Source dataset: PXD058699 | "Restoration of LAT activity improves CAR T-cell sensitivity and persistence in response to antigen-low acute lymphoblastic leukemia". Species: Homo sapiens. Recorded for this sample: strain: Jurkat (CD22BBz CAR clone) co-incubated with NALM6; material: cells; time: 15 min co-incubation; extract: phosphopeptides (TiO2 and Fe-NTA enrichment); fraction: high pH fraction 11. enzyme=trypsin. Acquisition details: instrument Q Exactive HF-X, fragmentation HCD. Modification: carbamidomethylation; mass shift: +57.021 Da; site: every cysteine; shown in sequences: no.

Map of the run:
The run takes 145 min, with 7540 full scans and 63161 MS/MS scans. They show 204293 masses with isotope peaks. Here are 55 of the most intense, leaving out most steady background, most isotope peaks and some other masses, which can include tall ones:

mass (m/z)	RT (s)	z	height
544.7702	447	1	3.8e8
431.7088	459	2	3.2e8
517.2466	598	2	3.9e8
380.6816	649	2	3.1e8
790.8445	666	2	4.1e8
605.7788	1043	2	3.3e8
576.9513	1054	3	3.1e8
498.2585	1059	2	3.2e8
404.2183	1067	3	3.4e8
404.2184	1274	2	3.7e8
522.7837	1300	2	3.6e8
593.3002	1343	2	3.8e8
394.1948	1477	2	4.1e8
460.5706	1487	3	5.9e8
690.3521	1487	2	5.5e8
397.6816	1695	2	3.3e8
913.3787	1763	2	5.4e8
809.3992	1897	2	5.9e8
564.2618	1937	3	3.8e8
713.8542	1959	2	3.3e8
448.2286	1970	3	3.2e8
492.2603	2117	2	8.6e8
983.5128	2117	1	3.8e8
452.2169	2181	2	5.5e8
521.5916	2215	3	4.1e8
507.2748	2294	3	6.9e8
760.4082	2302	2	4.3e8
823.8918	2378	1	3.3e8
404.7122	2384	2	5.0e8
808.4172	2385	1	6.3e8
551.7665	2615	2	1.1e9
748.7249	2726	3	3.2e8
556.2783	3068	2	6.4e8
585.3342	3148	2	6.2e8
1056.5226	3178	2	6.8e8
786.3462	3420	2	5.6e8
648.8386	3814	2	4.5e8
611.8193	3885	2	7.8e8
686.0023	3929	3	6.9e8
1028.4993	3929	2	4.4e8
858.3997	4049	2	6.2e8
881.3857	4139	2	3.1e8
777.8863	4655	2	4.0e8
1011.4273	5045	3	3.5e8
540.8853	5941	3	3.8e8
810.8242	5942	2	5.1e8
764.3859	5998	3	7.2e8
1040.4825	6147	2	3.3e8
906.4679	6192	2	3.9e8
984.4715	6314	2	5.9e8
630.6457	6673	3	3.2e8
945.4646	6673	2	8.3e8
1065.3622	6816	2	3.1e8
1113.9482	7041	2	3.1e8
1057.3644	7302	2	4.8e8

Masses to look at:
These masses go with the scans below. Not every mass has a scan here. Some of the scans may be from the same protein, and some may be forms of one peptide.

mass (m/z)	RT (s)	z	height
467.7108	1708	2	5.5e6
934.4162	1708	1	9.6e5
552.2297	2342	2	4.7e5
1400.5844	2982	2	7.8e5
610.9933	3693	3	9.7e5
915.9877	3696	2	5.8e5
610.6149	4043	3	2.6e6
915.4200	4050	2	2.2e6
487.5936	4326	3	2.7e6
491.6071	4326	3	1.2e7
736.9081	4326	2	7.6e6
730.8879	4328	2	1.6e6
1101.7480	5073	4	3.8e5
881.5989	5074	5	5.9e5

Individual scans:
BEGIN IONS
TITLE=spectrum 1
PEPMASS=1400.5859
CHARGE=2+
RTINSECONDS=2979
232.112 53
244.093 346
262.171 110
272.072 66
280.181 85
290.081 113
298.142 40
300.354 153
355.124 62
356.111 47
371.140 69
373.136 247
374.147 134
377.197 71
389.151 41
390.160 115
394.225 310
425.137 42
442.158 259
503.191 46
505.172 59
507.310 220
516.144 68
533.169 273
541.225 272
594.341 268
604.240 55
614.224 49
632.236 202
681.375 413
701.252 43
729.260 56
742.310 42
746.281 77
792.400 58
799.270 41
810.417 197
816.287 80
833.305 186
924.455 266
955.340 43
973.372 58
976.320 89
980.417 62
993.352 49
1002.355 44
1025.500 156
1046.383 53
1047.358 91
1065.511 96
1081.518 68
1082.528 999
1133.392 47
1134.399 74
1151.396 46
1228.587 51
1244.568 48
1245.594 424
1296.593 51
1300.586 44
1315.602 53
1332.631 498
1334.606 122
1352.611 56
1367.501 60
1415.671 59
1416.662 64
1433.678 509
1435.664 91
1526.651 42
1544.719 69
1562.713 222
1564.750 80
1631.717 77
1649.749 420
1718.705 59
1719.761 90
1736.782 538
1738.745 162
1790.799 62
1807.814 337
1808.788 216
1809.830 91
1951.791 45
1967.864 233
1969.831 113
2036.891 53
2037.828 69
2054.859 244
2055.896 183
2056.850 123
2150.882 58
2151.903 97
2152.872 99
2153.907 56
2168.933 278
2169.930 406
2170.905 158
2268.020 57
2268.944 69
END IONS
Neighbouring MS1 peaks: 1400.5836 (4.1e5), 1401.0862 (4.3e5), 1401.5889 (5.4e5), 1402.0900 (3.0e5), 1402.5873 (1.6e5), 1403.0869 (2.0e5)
Sequence: DQECVNSCASSETSYGTNESSLNEK[+4.0251] (99%)
Ion assignments:
* 280.181 = y2
* 394.225 = y3
* 507.310 = y4
* 594.341 = y5
* 681.375 = y6
* 810.417 = y7
* 924.455 = y8
* 1025.500 = y9
* 1082.528 = y10
* 1245.594 = y11
* 1332.631 = y12
* 1433.678 = y13
* 1562.713 = y14
* 1649.749 = y15
* 1736.782 = y16
* 1807.814 = y17
* 1967.864 = y18
* 2054.859 = y19
* 2168.933 = y20
* 2268.020 = y21
* 244.093 = b2
* 373.136 = b3
* 533.169 = b4
* 632.236 = b5
* 746.281 = b6
* 833.305 = b7
* 993.352 = b8
* 1151.396 = b10
* 1367.501 = b12
* 262.171 = y2-H2O
* 377.197 = y3-NH3
* 792.400 = y7-H2O
* 1065.511 = y10-NH3
* 1228.587 = y11-NH3
* 1315.602 = y12-NH3
* 1415.671 = y13-H2O
* 1416.662 = y13-NH3
* 1544.719 = y14-H2O
* 1631.717 = y15-H2O
* 1719.761 = y16-NH3
* 1790.799 = y17-NH3
* 2036.891 = y19-H2O
* 2037.828 = y19-NH3
* 2151.903 = y20-NH3
* 355.124 = b3-H2O
* 356.111 = b3-NH3
* 516.144 = b4-NH3
* 614.224 = b5-H2O
* 729.260 = b6-NH3
* 816.287 = b7-NH3
* 976.320 = b8-NH3
* 1046.383 = b9-H2O
* 1047.358 = b9-NH3
* 1133.392 = b10-H2O
* 1134.399 = b10-NH3
* 505.172 = a4
* 604.240 = a5
* 272.072 = int. EC-H2O
* 290.081 = int. EC
* 371.140 = int. ECV-H2O
* 389.151 = int. ECV
* 503.191 = int. ECVN
* 2169.930 = y20 13C

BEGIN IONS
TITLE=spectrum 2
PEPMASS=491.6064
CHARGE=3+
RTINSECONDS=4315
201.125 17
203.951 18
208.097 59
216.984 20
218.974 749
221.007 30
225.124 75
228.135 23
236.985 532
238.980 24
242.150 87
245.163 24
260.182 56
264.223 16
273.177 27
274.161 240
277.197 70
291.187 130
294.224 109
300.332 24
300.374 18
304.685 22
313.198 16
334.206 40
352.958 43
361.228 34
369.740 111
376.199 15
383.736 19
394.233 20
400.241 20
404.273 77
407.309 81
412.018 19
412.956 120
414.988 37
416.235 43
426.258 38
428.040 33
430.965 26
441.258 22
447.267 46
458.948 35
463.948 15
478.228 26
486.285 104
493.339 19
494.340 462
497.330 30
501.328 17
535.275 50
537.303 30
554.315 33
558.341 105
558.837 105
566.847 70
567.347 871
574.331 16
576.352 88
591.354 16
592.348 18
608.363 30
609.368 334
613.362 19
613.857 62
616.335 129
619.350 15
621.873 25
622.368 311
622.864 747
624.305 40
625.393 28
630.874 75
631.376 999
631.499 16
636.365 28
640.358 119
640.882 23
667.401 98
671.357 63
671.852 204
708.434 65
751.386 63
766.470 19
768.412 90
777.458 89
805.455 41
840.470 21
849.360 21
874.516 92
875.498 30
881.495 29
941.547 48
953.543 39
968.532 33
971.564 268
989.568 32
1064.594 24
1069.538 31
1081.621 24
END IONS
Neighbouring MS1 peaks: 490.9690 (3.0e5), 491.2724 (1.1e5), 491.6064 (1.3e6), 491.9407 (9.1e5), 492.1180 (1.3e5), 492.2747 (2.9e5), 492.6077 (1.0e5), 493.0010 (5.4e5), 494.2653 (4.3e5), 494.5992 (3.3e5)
Sequence: LQR[+6.0201]PPS[+79.9663]VDSIIR[+6.0201] (99%)
Ion assignments:
* 294.224 = y2
* 407.309 = y3
* 494.340 = y4
* 609.368 = y5
* 708.434 = y6
* 1069.538 = y9
* 535.275 = y9²⁺
* 616.335 = y10²⁺
* 242.150 = b2
* 404.273 = b3
* 501.328 = b4
* 277.197 = y2-NH3
* 591.354 = y5-H2O
* 777.458 = y7-H3PO4
* 874.516 = y8-H3PO4
* 971.564 = y9-H3PO4
* 486.285 = y9-H3PO4²⁺
* 567.347 = y10-H3PO4²⁺
* 631.376 = y11-H3PO4²⁺
* 671.357 = y11-H2O²⁺
* 671.852 = y11-NH3²⁺
* 225.124 = b2-NH3
* 667.401 = b6-H3PO4
* 334.206 = b6-H3PO4²⁺
* 766.470 = b7-H3PO4
* 383.736 = b7-H3PO4²⁺
* 881.495 = b8-H3PO4
* 968.532 = b9-H3PO4
* 1081.621 = b10-H3PO4
* 458.948 = p-H3PO4³⁺
* 201.125 = int. SI
* 260.182 = int. R[+6.0201]P
* 291.187 = int. QR[+6.0201]

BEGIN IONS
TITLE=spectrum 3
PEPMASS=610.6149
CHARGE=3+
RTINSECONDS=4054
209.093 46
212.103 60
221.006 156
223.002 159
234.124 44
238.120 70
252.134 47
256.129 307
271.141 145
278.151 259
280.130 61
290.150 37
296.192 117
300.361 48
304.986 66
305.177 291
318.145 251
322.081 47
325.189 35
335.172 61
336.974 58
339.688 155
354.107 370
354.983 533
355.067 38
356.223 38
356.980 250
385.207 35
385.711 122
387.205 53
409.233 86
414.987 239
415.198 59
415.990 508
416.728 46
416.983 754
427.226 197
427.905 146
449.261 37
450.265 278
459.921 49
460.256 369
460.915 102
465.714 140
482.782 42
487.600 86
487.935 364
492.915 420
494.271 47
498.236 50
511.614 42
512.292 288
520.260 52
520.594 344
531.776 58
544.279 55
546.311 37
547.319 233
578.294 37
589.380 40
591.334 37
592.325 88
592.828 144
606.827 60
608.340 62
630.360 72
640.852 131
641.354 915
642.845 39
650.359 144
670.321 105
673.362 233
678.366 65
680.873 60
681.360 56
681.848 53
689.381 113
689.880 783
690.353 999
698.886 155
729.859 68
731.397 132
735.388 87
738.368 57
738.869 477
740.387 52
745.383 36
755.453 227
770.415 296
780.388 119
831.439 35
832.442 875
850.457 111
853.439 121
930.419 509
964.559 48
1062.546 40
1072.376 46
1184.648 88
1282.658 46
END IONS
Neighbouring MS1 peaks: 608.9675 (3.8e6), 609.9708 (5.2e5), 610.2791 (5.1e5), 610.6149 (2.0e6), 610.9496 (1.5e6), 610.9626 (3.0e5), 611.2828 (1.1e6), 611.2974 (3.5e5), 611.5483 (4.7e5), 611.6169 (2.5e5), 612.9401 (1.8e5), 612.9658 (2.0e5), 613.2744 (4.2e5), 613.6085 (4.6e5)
Sequence: TAT[+79.9663]PPGYK[+4.0251]PGS[+79.9663]PPSFR[+6.0201] (85%) or T[+79.9663]ATPPGYK[+4.0251]PGS[+79.9663]PPSFR[+6.0201] (10%)
Ion assignments under the best match:
* 512.292 = y4
* 305.177 = y5²⁺
* 930.419 = y8
* 465.714 = y8²⁺
* 1062.546 = y9
* 531.776 = y9²⁺
* 738.869 = y13²⁺
* 492.915 = y13³⁺
* 354.107 = b3
* 591.334 = y5-H2O
* 592.325 = y5-NH3
* 678.366 = y6-H3PO4
* 339.688 = y6-H3PO4²⁺
* 735.388 = y7-H3PO4
* 832.442 = y8-H3PO4
* 416.728 = y8-H3PO4²⁺
* 964.559 = y9-H3PO4
* 482.782 = y9-H3PO4²⁺
* 1184.648 = y11-H3PO4
* 592.828 = y11-H3PO4²⁺
* 641.354 = y12-H3PO4²⁺
* 689.880 = y13-H3PO4²⁺
* 729.859 = y13-H2O²⁺
* 780.388 = y14-H3PO4²⁺
* 256.129 = b3-H3PO4
* 670.321 = b7-H3PO4
* 252.134 = int. PPG
* 296.192 = int. YK[+4.0251]
* 318.145 = int. PGY
* 322.081 = int. PGS[+79.9663]
* 415.198 = int. PPGY
* 450.265 = int. PGYK[+4.0251]
* 547.319 = int. PPGYK[+4.0251]

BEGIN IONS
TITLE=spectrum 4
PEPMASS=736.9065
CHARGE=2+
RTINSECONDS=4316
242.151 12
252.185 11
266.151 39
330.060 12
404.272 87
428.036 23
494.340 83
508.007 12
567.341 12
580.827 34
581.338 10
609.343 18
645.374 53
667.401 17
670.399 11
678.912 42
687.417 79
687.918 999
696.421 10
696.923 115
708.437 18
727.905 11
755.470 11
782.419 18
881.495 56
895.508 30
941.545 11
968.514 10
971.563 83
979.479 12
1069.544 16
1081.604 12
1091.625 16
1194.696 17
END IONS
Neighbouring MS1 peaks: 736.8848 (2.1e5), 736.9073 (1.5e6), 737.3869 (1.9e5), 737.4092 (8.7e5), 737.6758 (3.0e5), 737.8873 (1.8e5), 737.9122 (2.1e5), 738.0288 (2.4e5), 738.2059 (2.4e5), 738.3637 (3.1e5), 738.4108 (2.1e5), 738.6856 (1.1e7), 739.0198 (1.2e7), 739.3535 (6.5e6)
Same neutral mass as scan 2, at another charge and at about the same time. The peaks in common include scan 2's b2, b3, y4, y6 and y9.
Sequence: LQR[+6.0201]PPS[+79.9663]VDSIIR[+6.0201] (99%)
Ion assignments:
* 494.340 = y4
* 708.437 = y6
* 1069.544 = y9
* 242.151 = b2
* 404.272 = b3
* 979.479 = b8
* 971.563 = y9-H3PO4
* 567.341 = y10-H3PO4²⁺
* 667.401 = b6-H3PO4
* 881.495 = b8-H3PO4
* 1081.604 = b10-H3PO4
* 1194.696 = b11-H3PO4
* 687.918 = p-H3PO4²⁺
* 727.905 = p-H2O²⁺

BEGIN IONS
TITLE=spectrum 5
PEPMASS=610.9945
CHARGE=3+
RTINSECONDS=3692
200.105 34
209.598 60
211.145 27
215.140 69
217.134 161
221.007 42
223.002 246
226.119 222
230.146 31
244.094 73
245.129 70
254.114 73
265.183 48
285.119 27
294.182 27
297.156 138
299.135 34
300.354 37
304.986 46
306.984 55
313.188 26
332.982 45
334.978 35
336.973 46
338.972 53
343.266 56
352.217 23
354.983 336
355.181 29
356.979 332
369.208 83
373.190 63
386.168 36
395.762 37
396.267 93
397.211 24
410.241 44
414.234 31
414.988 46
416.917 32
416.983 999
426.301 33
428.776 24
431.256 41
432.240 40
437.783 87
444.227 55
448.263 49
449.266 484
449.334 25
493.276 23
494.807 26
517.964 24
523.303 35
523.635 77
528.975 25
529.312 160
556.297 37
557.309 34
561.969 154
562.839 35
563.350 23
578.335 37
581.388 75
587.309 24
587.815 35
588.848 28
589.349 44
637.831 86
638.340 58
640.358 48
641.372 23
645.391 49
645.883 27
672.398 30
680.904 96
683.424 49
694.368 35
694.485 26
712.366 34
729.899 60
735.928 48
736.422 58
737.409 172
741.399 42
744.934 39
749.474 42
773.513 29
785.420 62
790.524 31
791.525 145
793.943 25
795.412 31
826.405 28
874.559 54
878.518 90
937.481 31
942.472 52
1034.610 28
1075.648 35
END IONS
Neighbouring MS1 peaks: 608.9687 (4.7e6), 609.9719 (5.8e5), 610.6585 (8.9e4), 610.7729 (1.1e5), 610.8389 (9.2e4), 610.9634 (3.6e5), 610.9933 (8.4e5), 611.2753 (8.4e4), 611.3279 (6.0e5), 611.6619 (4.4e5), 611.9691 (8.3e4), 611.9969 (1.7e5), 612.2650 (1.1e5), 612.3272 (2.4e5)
Sequence: FPQALTSNT[+79.9663]PLK[+4.0251]PSNK[+4.0251] (98%)
Ion assignments:
* 265.183 = y2
* 352.217 = y3
* 449.266 = y4
* 581.388 = y5
* 791.525 = y7
* 396.267 = y7²⁺
* 587.309 = y10²⁺
* 637.831 = y11²⁺
* 694.368 = y12²⁺
* 729.899 = y13²⁺
* 561.969 = y15³⁺
* 245.129 = b2
* 373.190 = b3
* 444.227 = b4
* 557.309 = b5
* 431.256 = y4-H2O
* 432.240 = y4-NH3
* 773.513 = y7-H2O
* 874.559 = y8-H3PO4
* 437.783 = y8-H3PO4²⁺
* 494.807 = y9-H3PO4²⁺
* 1075.648 = y10-H3PO4
* 588.848 = y11-H3PO4²⁺
* 645.391 = y12-H3PO4²⁺
* 680.904 = y13-H3PO4²⁺
* 744.934 = y14-H3PO4²⁺
* 785.420 = y14-NH3²⁺
* 355.181 = b3-H2O
* 640.358 = b6-H2O
* 942.472 = b9-H3PO4
* 217.134 = a2
* 529.312 = a5
* 578.335 = p-H3PO4³⁺
* 297.156 = int. PQA
* 299.135 = int. PSN
* 313.188 = int. QAL
* 343.266 = int. PLK[+4.0251]
* 410.241 = int. PQAL
* 414.234 = int. QALT

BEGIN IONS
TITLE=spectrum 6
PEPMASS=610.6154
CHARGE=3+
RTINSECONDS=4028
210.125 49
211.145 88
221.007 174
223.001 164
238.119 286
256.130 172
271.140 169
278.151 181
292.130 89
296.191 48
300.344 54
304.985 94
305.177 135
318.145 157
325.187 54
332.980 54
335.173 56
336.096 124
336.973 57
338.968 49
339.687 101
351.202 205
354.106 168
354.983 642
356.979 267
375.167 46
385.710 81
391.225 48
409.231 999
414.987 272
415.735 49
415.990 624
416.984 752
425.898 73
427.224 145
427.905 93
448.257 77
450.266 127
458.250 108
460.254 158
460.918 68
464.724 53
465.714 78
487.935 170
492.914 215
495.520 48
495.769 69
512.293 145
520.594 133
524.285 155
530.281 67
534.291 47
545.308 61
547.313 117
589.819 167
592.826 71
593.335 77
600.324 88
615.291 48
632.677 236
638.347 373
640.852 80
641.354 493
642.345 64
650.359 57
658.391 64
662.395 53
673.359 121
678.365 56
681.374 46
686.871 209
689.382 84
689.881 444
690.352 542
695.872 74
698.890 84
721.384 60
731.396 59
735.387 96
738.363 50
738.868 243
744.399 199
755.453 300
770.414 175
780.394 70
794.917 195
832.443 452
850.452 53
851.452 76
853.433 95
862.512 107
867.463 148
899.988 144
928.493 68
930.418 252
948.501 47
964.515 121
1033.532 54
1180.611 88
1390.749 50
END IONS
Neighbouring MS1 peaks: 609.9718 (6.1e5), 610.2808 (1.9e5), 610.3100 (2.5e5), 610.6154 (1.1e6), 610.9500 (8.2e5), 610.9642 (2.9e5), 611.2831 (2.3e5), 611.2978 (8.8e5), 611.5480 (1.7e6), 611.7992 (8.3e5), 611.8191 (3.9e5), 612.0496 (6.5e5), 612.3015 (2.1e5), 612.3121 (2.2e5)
Same precursor as scan 3 and at about the same time. Shared peaks include that scan's b3, y4, y5²⁺, y8, y8²⁺, y13²⁺ and y13³⁺.
Sequence: TAT[+79.9663]PPGYK[+4.0251]PGS[+79.9663]PPSFR[+6.0201] (55%) or T[+79.9663]ATPPGYK[+4.0251]PGS[+79.9663]PPSFR[+6.0201] (45%)
Ion assignments under the best match:
* 512.293 = y4
* 305.177 = y5²⁺
* 930.418 = y8
* 465.714 = y8²⁺
* 738.868 = y13²⁺
* 492.914 = y13³⁺
* 354.106 = b3
* 678.365 = y6-H3PO4
* 339.687 = y6-H3PO4²⁺
* 735.387 = y7-H3PO4
* 832.443 = y8-H3PO4
* 592.826 = y11-H3PO4²⁺
* 641.354 = y12-H3PO4²⁺
* 689.881 = y13-H3PO4²⁺
* 780.394 = y14-H3PO4²⁺
* 256.130 = b3-H3PO4
* 336.096 = b3-H2O
* 318.145 = int. PGY
* 450.266 = int. PGYK[+4.0251]

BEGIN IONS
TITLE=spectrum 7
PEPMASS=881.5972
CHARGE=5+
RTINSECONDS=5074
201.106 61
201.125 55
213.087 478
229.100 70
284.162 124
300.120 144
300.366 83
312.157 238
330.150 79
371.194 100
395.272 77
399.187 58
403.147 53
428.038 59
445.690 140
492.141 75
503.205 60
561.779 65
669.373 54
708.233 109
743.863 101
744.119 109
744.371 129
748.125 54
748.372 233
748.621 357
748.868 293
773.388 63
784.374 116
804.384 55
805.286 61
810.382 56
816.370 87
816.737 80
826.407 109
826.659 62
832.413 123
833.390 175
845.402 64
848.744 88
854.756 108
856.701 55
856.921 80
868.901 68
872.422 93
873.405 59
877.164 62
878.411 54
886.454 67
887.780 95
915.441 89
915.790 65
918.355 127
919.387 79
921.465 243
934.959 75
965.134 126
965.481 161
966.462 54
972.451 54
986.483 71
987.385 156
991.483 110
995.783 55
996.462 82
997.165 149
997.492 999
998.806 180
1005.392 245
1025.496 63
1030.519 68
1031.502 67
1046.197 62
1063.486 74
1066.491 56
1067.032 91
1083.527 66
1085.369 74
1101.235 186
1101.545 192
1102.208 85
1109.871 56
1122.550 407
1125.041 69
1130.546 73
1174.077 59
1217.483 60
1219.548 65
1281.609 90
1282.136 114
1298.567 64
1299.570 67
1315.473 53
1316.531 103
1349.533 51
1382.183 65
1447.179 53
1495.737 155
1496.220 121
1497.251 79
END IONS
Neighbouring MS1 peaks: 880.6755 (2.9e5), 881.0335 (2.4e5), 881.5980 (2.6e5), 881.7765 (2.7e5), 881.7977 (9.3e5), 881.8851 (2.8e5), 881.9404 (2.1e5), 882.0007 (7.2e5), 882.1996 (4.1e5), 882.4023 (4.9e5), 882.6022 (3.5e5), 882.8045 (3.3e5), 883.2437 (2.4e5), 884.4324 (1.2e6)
Sequence: CSEDFS[+79.9663]PLSPDVPMTVNTVDHSHSTTVEK[+4.0251]PNNETGDITR[+6.0201] (85%)
Ion assignments:
* 395.272 = y3
* 284.162 = y5²⁺
* 1025.496 = y9
* 1122.550 = y10
* 561.779 = y10²⁺
* 886.454 = y16²⁺
* 1067.032 = y19²⁺
* 1174.077 = y21²⁺
* 816.737 = y22³⁺
* 1281.609 = y23²⁺
* 854.756 = y23³⁺
* 887.780 = y24³⁺
* 921.465 = y25³⁺
* 1447.179 = y26²⁺
* 965.134 = y26³⁺
* 1495.737 = y27²⁺
* 997.492 = y27³⁺
* 1030.519 = y28³⁺
* 492.141 = b4
* 1315.473 = b11
* 708.233 = b6-H3PO4
* 805.286 = b7-H3PO4
* 918.355 = b8-H3PO4
* 1005.392 = b9-H3PO4
* 1085.369 = b9-H2O
* 1217.483 = b11-H3PO4
* 1316.531 = b12-H3PO4
* 300.120 = int. SPD
* 312.157 = int. PDV
* 330.150 = int. PMT
* 399.187 = int. SPDV
* 403.147 = int. ETGD

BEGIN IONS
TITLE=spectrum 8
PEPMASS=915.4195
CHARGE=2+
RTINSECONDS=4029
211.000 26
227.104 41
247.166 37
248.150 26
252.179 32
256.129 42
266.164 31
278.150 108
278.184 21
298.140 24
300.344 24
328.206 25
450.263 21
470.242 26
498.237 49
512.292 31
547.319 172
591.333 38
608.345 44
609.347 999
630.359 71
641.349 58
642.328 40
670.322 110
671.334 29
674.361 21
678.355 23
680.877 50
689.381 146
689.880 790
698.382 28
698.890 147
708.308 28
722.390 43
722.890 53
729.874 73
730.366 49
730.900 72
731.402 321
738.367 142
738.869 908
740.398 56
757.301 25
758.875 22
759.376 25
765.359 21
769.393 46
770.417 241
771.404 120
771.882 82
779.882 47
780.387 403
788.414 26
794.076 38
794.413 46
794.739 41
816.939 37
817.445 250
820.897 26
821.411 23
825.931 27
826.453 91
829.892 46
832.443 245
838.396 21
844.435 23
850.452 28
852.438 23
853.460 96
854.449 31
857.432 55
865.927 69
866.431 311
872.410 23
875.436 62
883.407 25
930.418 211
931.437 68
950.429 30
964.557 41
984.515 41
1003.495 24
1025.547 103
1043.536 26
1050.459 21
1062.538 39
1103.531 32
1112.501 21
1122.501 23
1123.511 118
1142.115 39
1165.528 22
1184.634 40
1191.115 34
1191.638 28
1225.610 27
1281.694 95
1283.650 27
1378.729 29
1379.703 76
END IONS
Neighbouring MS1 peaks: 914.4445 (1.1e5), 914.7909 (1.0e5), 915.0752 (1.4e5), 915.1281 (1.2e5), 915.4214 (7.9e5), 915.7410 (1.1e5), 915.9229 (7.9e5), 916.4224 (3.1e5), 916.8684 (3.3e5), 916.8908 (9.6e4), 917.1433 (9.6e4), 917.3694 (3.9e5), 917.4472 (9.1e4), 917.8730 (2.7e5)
Same neutral mass as scan 3, in a different charge state and at about the same time. Shared peaks include that scan's y4, y8, y9 and y13²⁺.
Sequence: TAT[+79.9663]PPGYK[+4.0251]PGS[+79.9663]PPSFR[+6.0201] (85%) or T[+79.9663]ATPPGYK[+4.0251]PGS[+79.9663]PPSFR[+6.0201] (10%)
Ion assignments under the best match:
* 328.206 = y2
* 512.292 = y4
* 609.347 = y5
* 930.418 = y8
* 1062.538 = y9
* 1225.610 = y10
* 1379.703 = y12
* 738.869 = y13²⁺
* 708.308 = b13²⁺
* 591.333 = y5-H2O
* 678.355 = y6-H3PO4
* 832.443 = y8-H3PO4
* 964.557 = y9-H3PO4
* 1184.634 = y11-H3PO4
* 1281.694 = y12-H3PO4
* 641.349 = y12-H3PO4²⁺
* 1378.729 = y13-H3PO4
* 689.880 = y13-H3PO4²⁺
* 729.874 = y13-H2O²⁺
* 730.366 = y13-NH3²⁺
* 780.387 = y14-H3PO4²⁺
* 256.129 = b3-H3PO4
* 670.322 = b7-H3PO4
* 883.407 = b8-NH3
* 1123.511 = b11-H3PO4
* 866.431 = p-H3PO4²⁺
* 450.263 = int. PGYK[+4.0251]
* 547.319 = int. PPGYK[+4.0251]

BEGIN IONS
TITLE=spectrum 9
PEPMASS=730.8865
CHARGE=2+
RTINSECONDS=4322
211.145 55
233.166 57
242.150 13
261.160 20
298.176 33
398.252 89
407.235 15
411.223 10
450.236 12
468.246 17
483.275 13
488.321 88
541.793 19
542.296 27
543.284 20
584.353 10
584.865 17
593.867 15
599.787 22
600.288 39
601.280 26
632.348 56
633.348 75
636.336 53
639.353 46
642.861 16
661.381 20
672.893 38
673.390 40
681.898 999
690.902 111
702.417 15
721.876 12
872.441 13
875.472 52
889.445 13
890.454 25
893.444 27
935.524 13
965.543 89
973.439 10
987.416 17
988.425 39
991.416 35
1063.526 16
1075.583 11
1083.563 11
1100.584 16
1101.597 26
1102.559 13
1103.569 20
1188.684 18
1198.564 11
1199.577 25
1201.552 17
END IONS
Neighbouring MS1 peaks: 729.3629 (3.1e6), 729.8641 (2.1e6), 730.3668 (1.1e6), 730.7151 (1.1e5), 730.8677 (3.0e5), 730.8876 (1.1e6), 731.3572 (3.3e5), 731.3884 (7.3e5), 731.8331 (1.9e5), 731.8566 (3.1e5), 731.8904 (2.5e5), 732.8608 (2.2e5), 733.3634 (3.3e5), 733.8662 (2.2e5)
Sequence: LQRPPS[+79.9663]VDSIIR (99%)
Ion assignments:
* 488.321 = y4
* 702.417 = y6
* 1063.526 = y9
* 242.150 = b2
* 398.252 = b3
* 965.543 = y9-H3PO4
* 483.275 = y9-H3PO4²⁺
* 661.381 = b6-H3PO4
* 875.472 = b8-H3PO4
* 1075.583 = b10-H3PO4
* 1188.684 = b11-H3PO4
* 681.898 = p-H3PO4²⁺
* 721.876 = p-H2O²⁺

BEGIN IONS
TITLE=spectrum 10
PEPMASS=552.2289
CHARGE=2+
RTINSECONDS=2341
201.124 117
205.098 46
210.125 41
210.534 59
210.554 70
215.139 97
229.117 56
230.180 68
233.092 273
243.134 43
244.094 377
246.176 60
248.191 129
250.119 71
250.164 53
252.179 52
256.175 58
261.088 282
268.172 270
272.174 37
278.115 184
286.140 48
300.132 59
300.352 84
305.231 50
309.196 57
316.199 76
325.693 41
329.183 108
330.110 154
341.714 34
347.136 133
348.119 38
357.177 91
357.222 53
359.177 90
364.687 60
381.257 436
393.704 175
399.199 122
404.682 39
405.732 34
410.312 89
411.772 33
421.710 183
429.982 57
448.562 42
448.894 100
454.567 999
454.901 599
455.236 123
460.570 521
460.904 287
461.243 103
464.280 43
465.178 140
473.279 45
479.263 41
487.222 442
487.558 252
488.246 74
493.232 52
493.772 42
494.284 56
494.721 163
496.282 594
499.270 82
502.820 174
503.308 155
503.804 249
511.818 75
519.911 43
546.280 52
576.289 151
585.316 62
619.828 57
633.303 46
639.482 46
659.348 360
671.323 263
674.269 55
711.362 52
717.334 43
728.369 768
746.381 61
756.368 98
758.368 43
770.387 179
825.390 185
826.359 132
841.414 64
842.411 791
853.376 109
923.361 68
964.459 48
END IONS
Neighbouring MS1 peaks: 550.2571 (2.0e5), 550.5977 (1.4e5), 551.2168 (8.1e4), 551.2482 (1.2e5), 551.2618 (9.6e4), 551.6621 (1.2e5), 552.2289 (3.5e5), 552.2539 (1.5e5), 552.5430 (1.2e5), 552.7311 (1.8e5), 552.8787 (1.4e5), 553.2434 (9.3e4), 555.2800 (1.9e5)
Sequence: YNS[+79.9663]YDISR[+6.0201] (99%)
Ion assignments:
* 268.172 = y2
* 381.257 = y3
* 496.282 = y4
* 659.348 = y5
* 278.115 = b2
* 250.164 = y2-H2O
* 479.263 = y4-NH3
* 728.369 = y6-H3PO4
* 364.687 = y6-H3PO4²⁺
* 842.411 = y7-H3PO4
* 923.361 = y7-NH3
* 421.710 = y7-H3PO4²⁺
* 261.088 = b2-NH3
* 347.136 = b3-H3PO4
* 250.119 = a2

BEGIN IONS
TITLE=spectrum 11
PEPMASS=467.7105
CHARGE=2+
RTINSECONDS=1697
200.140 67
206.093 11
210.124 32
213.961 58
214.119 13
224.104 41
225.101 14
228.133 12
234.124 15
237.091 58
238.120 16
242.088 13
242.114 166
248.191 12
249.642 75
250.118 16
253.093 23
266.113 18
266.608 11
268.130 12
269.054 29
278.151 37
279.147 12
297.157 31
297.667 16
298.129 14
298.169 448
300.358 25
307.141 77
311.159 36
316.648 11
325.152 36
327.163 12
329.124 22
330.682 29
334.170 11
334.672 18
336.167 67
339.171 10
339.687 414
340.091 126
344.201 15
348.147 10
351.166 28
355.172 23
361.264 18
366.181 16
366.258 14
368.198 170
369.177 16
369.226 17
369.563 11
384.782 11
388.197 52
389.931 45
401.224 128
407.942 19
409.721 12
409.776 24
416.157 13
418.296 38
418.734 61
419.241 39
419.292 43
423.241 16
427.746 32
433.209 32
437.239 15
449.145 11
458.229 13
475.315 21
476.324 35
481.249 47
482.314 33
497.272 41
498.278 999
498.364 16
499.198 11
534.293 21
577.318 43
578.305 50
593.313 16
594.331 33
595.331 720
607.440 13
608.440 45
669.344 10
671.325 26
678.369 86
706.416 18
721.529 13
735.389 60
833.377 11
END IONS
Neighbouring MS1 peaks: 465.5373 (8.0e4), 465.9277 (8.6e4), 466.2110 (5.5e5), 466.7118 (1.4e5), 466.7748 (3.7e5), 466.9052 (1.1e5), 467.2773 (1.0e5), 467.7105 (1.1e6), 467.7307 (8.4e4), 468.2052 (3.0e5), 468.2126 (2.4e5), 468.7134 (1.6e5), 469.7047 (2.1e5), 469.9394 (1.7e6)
Sequence: TGT[+79.9663]PPGYR[+6.0201] (99%)
Ion assignments:
* 344.201 = y2
* 401.224 = y3
* 498.278 = y4
* 249.642 = y4²⁺
* 595.331 = y5
* 298.169 = y5²⁺
* 340.091 = b3
* 481.249 = y4-NH3
* 578.305 = y5-NH3
* 678.369 = y6-H3PO4
* 339.687 = y6-H3PO4²⁺
* 735.389 = y7-H3PO4
* 368.198 = y7-H3PO4²⁺
* 242.114 = b3-H3PO4
* 339.171 = b4-H3PO4

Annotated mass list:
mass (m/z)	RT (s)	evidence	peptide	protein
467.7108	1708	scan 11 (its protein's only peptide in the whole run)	TGT[+79.9663]PPGYR[+6.0201]	ATN1 (rests on one peptide)
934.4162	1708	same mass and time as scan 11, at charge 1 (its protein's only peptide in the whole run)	TGT[+79.9663]PPGYR[+6.0201]	ATN1 (rests on one peptide)
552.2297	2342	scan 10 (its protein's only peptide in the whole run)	YNS[+79.9663]YDISR[+6.0201]	DENND5B (rests on one peptide)
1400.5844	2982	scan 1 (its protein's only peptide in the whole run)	DQECVNSCASSETSYGTNESSLNEK[+4.0251]	ZFYVE16 (rests on one peptide)
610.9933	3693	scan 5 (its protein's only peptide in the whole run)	FPQALTSNT[+79.9663]PLK[+4.0251]PSNK[+4.0251]	LEMD3 (rests on one peptide)
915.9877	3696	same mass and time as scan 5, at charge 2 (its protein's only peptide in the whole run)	FPQALTSNT[+79.9663]PLK[+4.0251]PSNK[+4.0251]	LEMD3 (rests on one peptide)
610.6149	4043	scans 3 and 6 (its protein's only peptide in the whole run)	TAT[+79.9663]PPGYK[+4.0251]PGS[+79.9663]PPSFR[+6.0201] (site uncertain)	ATN1 (rests on one peptide)
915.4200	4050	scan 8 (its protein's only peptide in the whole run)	TAT[+79.9663]PPGYK[+4.0251]PGS[+79.9663]PPSFR[+6.0201] (site uncertain)	ATN1 (rests on one peptide)
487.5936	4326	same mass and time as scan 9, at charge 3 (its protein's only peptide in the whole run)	LQRPPS[+79.9663]VDSIIR	CSPP1 (rests on one peptide)
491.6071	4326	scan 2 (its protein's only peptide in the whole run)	LQR[+6.0201]PPS[+79.9663]VDSIIR[+6.0201]	CSPP1 (rests on one peptide)
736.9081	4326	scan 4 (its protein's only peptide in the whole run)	LQR[+6.0201]PPS[+79.9663]VDSIIR[+6.0201]	CSPP1 (rests on one peptide)
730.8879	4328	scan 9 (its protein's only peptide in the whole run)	LQRPPS[+79.9663]VDSIIR	CSPP1 (rests on one peptide)
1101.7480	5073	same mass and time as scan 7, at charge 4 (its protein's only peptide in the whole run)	CSEDFS[+79.9663]PLSPDVPMTVNTVDHSHSTTVEK[+4.0251]PNNETGDITR[+6.0201]	ZFYVE16 (rests on one peptide)
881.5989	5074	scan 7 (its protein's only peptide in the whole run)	CSEDFS[+79.9663]PLSPDVPMTVNTVDHSHSTTVEK[+4.0251]PNNETGDITR[+6.0201]	ZFYVE16 (rests on one peptide)

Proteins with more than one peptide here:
- Scans 1 and 7: 2 peptides of Zinc finger FYVE domain-containing protein 16 (ZFYVE16, Q7Z3T8). These scans cover residues 59-83 and 895-933 of its 1539 residues.
- Scans 3, 6, 8 and 11: 2 peptides of Atrophin-1 (ATN1, P54259). These scans cover residues 651-674 of its 1190 residues.